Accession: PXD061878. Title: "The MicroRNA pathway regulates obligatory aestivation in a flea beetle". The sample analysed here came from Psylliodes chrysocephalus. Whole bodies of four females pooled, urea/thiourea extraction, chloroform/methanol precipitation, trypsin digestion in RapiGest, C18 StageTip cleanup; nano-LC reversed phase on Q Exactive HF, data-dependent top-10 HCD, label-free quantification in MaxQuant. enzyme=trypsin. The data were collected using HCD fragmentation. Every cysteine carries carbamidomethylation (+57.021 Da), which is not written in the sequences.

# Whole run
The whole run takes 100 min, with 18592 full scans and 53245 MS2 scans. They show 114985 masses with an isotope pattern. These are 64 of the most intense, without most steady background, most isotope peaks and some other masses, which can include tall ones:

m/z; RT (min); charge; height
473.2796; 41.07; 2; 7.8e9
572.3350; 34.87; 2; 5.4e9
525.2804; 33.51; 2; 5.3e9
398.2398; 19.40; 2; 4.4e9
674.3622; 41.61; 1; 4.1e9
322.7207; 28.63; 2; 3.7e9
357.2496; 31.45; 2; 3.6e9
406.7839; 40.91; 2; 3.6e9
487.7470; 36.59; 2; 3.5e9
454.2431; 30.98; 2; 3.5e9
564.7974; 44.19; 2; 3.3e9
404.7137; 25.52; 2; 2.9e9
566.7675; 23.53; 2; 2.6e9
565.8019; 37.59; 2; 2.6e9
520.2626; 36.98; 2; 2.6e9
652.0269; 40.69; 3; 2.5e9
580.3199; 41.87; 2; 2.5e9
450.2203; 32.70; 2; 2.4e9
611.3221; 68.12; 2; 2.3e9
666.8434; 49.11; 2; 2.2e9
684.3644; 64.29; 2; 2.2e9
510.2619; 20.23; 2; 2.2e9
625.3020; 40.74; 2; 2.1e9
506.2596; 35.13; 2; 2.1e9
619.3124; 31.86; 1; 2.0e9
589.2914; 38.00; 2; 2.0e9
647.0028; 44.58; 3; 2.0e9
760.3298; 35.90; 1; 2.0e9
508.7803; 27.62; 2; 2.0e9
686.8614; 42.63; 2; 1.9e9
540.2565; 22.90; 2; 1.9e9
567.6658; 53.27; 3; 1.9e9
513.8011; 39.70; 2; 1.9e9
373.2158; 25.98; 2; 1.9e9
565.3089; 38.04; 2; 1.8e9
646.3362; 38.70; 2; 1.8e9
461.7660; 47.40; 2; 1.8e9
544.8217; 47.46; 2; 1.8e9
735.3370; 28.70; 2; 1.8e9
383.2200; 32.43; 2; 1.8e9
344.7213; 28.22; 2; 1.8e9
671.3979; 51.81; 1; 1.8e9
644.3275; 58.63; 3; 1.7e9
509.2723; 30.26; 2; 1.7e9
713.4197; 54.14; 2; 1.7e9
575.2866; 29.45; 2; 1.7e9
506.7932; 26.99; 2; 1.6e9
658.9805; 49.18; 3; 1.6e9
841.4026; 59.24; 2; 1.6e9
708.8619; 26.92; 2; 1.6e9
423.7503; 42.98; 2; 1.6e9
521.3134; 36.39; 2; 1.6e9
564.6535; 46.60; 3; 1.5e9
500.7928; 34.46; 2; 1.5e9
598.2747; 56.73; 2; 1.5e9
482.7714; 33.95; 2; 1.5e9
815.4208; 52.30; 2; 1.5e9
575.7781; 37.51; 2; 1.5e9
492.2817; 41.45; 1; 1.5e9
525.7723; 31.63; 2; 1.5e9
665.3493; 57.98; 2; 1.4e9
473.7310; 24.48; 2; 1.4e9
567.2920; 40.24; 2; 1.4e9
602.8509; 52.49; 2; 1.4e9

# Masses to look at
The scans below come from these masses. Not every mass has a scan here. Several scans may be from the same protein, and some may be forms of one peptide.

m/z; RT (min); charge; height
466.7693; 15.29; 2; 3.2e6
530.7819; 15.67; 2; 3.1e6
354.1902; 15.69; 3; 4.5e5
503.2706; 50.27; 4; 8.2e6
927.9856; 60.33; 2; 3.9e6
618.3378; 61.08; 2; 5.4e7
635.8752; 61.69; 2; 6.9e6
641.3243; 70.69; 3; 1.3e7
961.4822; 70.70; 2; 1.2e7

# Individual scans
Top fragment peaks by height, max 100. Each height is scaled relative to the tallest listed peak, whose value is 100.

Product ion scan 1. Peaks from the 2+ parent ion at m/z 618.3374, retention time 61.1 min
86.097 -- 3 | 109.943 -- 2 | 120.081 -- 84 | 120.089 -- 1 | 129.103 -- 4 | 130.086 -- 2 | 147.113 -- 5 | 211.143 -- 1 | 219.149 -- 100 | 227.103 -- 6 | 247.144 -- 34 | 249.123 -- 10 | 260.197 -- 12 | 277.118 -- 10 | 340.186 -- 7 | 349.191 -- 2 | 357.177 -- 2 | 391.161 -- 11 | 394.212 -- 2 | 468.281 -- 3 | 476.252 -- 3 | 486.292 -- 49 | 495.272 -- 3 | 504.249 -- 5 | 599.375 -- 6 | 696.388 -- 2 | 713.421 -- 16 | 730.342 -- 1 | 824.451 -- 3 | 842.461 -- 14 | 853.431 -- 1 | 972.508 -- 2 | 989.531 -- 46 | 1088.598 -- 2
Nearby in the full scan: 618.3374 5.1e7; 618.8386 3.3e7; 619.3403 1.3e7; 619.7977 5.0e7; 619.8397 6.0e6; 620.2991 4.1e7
Best candidate: FVFENLPELK [0.99]
Ion assignments:
imm. L/I 86.10
imm. F 120.08
y1-H2O 129.10
y1-NH3 130.09
y1 147.11
int. LP 211.14
a2 219.15
int. PE 227.10
b2 247.14
int. FE-CO 249.12
y2 260.20
int. FE 277.12
int. LPE 340.19
int. ENL 357.18
int. FEN 391.16
b3 394.21
y4-H2O 468.28
y4 486.29
y8++ 495.27
int. FENL 504.25
y5 599.38
y6-NH3 696.39
y6 713.42
y7-H2O 824.45
y7 842.46
y8-NH3 972.51
y8 989.53
y9 1088.60

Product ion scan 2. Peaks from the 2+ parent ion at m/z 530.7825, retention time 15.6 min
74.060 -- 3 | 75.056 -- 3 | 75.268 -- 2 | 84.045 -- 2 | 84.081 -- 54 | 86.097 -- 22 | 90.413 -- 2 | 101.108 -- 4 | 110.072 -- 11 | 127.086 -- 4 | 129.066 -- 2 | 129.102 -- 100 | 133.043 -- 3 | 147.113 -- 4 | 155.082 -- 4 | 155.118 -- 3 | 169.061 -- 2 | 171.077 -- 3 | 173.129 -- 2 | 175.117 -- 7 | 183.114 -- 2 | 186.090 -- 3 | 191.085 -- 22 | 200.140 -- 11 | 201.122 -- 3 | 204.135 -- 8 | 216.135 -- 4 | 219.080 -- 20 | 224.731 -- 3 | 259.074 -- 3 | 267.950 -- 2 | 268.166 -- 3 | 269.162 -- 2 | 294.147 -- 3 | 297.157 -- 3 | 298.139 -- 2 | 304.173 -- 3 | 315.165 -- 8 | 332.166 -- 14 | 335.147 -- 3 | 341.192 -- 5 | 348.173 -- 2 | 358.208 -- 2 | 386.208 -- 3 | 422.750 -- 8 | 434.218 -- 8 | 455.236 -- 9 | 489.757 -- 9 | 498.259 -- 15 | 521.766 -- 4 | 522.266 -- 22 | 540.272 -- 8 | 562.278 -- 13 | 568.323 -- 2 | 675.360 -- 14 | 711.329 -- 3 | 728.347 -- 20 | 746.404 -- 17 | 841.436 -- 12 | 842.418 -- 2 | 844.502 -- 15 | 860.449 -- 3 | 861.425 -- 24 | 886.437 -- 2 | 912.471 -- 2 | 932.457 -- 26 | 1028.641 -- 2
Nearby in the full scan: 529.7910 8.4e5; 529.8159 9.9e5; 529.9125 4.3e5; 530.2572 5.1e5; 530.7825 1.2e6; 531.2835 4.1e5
Best candidate: KADALQVCR [0.99]
Ion assignments:
imm. Q-NH3 84.05
imm. K-NH3 84.08
imm. L/I 86.10
a1 101.11
imm. C(cam) 133.04
y1 175.12
b2-NH3 183.11
b2 200.14
b3-H2O 297.16
b3-NH3 298.14
b3 315.17
y2 335.15
a4 358.21
b4 386.21
y3 434.22
parent-NH3++ 522.27
y4 562.28
y5 675.36
y6 746.40
y7 861.43
b8 886.44
y8 932.46
Likely interfering peptide: M(+15.99)AICINHGK, 2+, precursor 530.26. Ions: y1 147.11, y2 204.14, b2 219.08, b3 332.17, y3 341.19, y4 455.24, y5 568.32, y6 728.35, y7 841.44, y8 912.47

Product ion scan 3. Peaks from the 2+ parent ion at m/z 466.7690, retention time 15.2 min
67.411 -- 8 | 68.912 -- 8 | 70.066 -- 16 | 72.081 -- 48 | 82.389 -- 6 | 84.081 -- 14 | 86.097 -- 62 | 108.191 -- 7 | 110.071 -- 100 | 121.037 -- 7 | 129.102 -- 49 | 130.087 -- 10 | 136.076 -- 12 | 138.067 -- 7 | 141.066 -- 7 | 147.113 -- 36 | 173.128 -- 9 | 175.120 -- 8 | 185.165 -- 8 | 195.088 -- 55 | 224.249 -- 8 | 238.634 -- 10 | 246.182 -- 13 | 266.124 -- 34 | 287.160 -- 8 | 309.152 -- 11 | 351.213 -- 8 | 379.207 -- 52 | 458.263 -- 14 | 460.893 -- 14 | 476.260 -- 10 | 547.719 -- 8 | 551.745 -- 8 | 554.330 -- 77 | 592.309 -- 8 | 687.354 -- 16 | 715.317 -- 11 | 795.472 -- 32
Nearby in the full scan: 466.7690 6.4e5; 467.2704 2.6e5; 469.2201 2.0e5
Best candidate: HGALPPNVK [0.99]
Ion assignments:
imm. P 70.07
imm. V 72.08
imm. K-NH3 84.08
imm. L/I 86.10
imm. H 110.07
y1-H2O 129.10
y1-NH3 130.09
y1 147.11
b2 195.09
b5++ 238.63
y2 246.18
b3 266.12
b6++ 287.16
a4 351.21
b4 379.21
b5 476.26
y5 554.33
b7 687.35
y8 795.47

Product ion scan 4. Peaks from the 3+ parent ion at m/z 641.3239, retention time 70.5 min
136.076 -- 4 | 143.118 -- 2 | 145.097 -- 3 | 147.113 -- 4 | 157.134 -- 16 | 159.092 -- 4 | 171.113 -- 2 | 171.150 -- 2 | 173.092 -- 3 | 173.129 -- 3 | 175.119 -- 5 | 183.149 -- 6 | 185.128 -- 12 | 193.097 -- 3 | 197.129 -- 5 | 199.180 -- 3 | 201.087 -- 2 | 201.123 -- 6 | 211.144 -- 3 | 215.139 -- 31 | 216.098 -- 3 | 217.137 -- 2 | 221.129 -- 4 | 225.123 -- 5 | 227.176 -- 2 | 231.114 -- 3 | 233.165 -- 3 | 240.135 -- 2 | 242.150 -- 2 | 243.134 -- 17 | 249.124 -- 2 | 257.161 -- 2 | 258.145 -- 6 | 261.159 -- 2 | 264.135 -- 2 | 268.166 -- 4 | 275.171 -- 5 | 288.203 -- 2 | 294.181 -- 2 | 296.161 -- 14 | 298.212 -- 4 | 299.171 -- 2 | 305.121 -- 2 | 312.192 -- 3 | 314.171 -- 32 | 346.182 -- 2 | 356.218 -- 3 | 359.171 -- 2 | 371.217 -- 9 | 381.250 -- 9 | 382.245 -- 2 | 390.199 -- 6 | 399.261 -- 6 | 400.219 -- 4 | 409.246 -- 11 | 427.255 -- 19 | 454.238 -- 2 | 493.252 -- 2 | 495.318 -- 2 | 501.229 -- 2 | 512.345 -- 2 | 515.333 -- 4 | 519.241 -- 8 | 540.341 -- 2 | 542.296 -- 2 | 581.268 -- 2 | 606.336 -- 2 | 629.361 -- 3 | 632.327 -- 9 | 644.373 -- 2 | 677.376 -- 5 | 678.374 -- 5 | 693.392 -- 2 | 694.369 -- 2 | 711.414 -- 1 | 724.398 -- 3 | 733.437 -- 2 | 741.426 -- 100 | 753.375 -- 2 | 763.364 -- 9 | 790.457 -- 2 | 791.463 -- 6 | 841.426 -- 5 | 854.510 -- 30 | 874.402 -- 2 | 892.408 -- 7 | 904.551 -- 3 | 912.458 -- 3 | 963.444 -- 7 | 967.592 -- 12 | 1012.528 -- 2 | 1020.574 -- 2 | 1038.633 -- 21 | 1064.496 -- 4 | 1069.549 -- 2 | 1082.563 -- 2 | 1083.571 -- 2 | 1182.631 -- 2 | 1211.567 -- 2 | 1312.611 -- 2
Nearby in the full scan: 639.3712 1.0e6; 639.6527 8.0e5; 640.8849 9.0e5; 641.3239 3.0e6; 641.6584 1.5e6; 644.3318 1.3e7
Best candidate: ALNTPITFTAEMLEDQK [0.99]
Ion assignments:
y1 147.11
a2 157.13
b2 185.13
y2-H2O 257.16
y2-NH3 258.15
y2 275.17
b3 299.17
y3 390.20
b4 400.22
y4-H2O 501.23
y4 519.24
y5 632.33
b7-H2O 693.39
y6 763.36
y7-H2O 874.40
y7 892.41
y8 963.44
y9 1064.50
y10 1211.57
y11 1312.61

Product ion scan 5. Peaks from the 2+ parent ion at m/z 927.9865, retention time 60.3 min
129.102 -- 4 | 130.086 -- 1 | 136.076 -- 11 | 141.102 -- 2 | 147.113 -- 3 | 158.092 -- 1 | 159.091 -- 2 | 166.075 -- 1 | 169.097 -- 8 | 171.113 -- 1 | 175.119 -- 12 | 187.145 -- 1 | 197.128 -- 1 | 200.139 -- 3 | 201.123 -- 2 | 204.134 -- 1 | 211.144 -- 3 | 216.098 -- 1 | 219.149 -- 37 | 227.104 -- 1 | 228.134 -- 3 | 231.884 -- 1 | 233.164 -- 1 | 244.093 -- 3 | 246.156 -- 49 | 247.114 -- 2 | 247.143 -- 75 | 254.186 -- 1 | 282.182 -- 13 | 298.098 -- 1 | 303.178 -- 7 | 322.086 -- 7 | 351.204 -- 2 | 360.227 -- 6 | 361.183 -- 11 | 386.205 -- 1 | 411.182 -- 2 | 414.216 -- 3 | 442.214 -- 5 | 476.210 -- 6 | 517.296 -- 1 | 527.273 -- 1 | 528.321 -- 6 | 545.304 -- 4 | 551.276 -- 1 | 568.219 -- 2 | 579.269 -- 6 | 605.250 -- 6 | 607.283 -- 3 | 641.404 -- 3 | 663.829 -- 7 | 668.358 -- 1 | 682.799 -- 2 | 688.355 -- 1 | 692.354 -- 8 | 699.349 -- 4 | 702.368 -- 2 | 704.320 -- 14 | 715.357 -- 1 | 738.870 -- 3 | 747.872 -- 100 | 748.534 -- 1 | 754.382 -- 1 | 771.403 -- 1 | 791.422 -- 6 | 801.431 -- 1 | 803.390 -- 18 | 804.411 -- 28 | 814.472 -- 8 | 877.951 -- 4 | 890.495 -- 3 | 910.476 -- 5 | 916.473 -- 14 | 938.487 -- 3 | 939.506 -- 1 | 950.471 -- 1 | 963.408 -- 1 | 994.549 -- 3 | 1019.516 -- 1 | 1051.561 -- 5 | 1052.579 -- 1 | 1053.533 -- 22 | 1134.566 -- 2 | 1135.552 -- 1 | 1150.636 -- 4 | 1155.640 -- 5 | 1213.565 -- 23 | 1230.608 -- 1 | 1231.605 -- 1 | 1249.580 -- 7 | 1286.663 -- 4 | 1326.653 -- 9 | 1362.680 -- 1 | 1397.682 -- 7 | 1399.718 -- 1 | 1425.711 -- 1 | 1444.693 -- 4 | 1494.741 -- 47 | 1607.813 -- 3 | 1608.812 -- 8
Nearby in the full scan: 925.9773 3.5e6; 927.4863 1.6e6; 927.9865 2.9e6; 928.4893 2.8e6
Best candidate: VFLPALCHLVVEDDAR via the M+1 peak [0.99]
Ion assignments:
int. PA-CO 141.10
y1-NH3 158.09
int. PA 169.10
y1 175.12
int. LP 211.14
a2 219.15
y2 246.16
b2 247.14
int. LPA 282.18
int. CH 298.10
b3 360.23
y3 361.18
int. LCH 411.18
int. PALC 442.21
y4 476.21
b9-H2O++ 517.30
y9++ 527.27
b5 528.32
int. PALCH 579.27
y5 605.25
y10++ 607.28
b6 641.40
y11++ 663.83
int. PALCHL 692.35
y12++ 699.35
y6 704.32
y13-H2O++ 738.87
y13++ 747.87
b7 801.43
y7 803.39
y14++ 804.41
y15++ 877.95
y8 916.47
b8 938.49
b9 1051.56
y9 1053.53
b10 1150.64
y10 1213.57
y11 1326.65
y12 1397.68
y13 1494.74
y14 1607.81
b14 1608.81

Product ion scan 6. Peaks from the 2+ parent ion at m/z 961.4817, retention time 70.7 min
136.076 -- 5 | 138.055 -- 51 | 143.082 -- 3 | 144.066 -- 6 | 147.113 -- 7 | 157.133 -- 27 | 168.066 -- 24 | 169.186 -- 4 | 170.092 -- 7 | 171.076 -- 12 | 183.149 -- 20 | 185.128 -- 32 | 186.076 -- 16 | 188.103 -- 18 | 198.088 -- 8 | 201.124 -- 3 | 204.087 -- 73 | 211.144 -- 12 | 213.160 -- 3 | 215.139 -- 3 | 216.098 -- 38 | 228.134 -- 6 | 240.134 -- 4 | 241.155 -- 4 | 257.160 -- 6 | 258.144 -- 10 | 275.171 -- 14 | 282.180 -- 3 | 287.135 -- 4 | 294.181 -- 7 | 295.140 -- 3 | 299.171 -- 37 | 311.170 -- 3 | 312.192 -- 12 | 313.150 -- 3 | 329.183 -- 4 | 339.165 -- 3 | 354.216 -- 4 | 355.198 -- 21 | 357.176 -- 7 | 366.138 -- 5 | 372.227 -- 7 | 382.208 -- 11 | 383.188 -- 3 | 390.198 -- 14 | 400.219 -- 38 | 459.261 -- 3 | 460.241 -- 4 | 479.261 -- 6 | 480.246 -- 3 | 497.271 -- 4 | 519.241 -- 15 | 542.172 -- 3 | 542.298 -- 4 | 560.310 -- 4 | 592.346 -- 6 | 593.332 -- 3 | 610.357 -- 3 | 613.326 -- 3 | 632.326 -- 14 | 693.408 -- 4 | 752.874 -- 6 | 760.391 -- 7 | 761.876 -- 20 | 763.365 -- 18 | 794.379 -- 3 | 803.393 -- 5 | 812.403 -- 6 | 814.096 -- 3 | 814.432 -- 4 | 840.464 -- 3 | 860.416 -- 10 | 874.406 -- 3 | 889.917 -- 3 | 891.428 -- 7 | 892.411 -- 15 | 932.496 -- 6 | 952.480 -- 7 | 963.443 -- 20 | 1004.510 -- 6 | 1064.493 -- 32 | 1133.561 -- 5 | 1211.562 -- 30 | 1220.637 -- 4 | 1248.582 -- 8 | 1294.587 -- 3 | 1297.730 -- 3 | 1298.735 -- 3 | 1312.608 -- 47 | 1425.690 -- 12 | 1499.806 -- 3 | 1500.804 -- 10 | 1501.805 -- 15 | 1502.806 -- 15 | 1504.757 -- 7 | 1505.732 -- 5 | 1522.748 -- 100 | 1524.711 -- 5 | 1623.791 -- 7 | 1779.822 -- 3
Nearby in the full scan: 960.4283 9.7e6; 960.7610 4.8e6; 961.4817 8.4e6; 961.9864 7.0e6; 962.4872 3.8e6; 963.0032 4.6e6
Same neutral mass as scan 4, in a different charge state and at about the same time. Recurring here: scan 4's y4, y5, y6, y7, y8, y9, y10 and y11.
Best candidate: ALNTPITFTAEMLEDQK [0.99]
Ion assignments:
y1 147.11
a2 157.13
int. PI-CO 183.15
b2 185.13
int. NT-CO 188.10
int. NT-H2O 198.09
int. PI 211.14
int. IT 215.14
int. NT 216.10
int. LN 228.13
y2-H2O 257.16
y2-NH3 258.14
y2 275.17
int. TPI-H2O 294.18
int. NTP-H2O 295.14
b3 299.17
int. LNT-H2O 311.17
int. TPI 312.19
int. NTP 313.15
int. LNT 329.18
b4-H2O 382.21
b4-NH3 383.19
y3 390.20
b4 400.22
int. PITF 459.26
b5-H2O 479.26
b5-NH3 480.25
b5 497.27
y4 519.24
int. PITFT 560.31
b6-H2O 592.35
b6-NH3 593.33
b6 610.36
y5 632.33
y13-H2O++ 752.87
y13++ 761.88
y6 763.37
y14-H2O++ 803.39
y14++ 812.40
b8-H2O 840.46
y15-H2O++ 860.42
y7 892.41
parent-H2O++ 952.48
y8 963.44
y9 1064.49
y10 1211.56
y11-H2O 1294.59
y11 1312.61
y12 1425.69
y13 1522.75
y14 1623.79

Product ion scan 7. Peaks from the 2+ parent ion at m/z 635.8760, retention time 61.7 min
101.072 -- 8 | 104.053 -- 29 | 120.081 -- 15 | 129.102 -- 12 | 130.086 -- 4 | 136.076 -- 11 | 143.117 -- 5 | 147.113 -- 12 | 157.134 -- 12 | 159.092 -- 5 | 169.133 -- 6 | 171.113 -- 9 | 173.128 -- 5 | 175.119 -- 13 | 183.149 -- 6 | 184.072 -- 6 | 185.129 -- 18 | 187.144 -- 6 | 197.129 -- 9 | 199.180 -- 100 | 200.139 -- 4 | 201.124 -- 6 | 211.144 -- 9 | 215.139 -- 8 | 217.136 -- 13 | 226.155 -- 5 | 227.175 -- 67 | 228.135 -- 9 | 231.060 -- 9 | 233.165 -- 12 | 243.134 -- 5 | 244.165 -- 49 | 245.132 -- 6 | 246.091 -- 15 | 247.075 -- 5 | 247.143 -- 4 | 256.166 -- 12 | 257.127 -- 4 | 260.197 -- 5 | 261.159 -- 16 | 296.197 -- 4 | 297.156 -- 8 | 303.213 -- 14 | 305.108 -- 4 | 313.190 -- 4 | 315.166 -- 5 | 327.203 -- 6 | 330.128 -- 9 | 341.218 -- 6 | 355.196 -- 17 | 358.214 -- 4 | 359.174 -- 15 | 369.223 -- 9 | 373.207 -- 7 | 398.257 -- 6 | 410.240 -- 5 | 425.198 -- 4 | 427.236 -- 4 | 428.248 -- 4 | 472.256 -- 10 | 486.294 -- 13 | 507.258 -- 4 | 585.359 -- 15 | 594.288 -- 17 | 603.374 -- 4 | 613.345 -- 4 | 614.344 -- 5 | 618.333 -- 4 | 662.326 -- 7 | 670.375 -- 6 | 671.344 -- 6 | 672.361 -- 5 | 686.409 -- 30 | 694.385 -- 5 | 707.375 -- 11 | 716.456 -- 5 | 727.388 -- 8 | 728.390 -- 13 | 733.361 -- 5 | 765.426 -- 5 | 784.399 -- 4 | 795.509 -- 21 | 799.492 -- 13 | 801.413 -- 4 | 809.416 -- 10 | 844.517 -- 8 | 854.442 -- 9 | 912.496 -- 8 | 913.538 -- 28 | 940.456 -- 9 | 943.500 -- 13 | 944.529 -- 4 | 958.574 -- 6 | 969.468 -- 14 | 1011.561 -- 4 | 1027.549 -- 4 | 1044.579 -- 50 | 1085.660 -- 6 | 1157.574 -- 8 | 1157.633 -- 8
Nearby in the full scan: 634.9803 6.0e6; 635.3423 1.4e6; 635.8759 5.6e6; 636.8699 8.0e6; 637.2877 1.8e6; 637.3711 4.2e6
Best candidate: ILMNLTVLEPK [0.99]
Ion assignments:
imm. M 104.05
y1-H2O 129.10
y1-NH3 130.09
y1 147.11
int. TV-CO 173.13
int. LT-CO 187.14
int. LT-H2O 197.13
a2 199.18
int. NL-CO 200.14
int. TV 201.12
int. LT 215.14
int. LM-CO 217.14
y2-H2O 226.16
b2 227.18
int. NL 228.14
int. LE 243.13
y2 244.17
int. LM 245.13
int. MN 246.09
y3-H2O 355.20
b3 358.21
int. LMN 359.17
y3 373.21
int. NLTV 428.25
b4 472.26
y4 486.29
y5 585.36
y6 686.41
y7 799.49
y8 913.54
y9-NH3 1027.55
y9 1044.58

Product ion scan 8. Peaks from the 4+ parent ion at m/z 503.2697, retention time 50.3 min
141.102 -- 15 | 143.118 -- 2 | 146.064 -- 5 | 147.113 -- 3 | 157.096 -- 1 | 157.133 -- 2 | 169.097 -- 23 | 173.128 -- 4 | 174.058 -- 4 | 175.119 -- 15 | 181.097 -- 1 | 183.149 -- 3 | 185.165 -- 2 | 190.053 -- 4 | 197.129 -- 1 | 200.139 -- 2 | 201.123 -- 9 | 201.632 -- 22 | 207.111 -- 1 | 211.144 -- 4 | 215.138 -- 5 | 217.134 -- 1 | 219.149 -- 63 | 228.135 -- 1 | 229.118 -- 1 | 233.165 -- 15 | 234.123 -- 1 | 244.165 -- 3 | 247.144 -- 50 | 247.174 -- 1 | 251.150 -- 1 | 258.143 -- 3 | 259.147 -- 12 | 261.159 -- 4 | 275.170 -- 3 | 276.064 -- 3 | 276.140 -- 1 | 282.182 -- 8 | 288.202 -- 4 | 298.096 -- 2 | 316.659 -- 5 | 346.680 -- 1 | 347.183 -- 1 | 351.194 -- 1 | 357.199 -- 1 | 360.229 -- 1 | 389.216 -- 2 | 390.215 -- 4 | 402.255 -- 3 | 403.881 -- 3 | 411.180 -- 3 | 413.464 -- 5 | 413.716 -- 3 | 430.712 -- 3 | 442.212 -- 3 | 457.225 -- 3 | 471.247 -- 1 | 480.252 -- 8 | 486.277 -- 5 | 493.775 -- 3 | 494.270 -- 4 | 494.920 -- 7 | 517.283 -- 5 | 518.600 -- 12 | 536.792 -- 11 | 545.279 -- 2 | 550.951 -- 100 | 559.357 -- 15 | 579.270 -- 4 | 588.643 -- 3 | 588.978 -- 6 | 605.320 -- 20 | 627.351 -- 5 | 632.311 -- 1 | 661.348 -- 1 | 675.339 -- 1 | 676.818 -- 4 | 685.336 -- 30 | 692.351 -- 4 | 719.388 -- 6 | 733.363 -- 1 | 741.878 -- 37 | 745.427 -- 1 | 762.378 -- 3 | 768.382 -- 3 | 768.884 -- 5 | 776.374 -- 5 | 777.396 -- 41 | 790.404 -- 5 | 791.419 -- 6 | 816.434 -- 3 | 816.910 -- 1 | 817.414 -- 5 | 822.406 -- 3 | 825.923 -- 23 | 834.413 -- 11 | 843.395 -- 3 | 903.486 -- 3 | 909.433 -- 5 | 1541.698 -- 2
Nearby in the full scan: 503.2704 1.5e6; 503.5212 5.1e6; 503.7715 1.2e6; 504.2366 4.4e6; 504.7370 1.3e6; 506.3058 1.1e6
Best candidate: VFLPALCHLVVEDDARR [0.99]
Ion assignments:
int. PA-CO 141.10
int. PA 169.10
y1 175.12
int. LP-CO 183.15
int. VE-CO 201.12
y3++ 201.63
int. LP 211.14
a2 219.15
int. VE 229.12
int. FL-CO 233.17
b2 247.14
int. HL 251.15
y4++ 259.15
int. FL 261.16
int. LPA 282.18
int. CH 298.10
y5++ 316.66
b3 360.23
y3 402.26
y10+++ 403.88
int. LCH 411.18
y14++++ 413.46
y14++++ isotope 413.72
y7++ 430.71
int. PALC 442.21
y11+++ 457.23
y8-H2O++ 471.25
y8++ 480.25
y12+++ 494.92
y4 517.28
y13+++ 518.60
y9++ 536.79
y14+++ 550.95
int. PALCH 579.27
y15+++ 588.64
y15+++ isotope 588.98
y10++ 605.32
y5 632.31
y11-NH3++ 676.82
y11++ 685.34
int. PALCHL 692.35
y12-NH3++ 733.36
y12++ 741.88
y13-NH3++ 768.88
y13++ 777.40
y14-H2O++ 816.91
y14-NH3++ 817.41
y14++ 825.92
y7-NH3 843.40

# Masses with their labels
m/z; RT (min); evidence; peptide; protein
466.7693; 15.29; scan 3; HGALPPNVK; Neurochondrin-like protein (A0A9P0GHT7)
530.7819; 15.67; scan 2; KADALQVCR; Neurochondrin-like protein (A0A9P0GHT7)
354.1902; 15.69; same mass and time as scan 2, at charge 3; KADALQVCR; Neurochondrin-like protein (A0A9P0GHT7)
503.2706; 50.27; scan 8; VFLPALCHLVVEDDARR; Neurochondrin-like protein (A0A9P0GHT7)
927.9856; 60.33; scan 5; VFLPALCHLVVEDDAR via the M+1 peak; Neurochondrin-like protein (A0A9P0GHT7)
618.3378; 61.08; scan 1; FVFENLPELK; Neurochondrin-like protein (A0A9P0GHT7)
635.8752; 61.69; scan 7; ILMNLTVLEPK; Neurochondrin-like protein (A0A9P0GHT7)
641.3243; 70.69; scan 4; ALNTPITFTAEMLEDQK; Neurochondrin-like protein (A0A9P0GHT7)
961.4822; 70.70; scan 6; ALNTPITFTAEMLEDQK; Neurochondrin-like protein (A0A9P0GHT7)

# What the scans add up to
- Scans 1, 2, 3, 4, 5, 6, 7 and 8: 7 peptides of Neurochondrin-like protein (PSYICH_LOCUS10951, A0A9P0GHT7). These scans cover residues 446-462, 499-515, 527-537, 551-560, 677-685 and 708-716 of its 730 residues.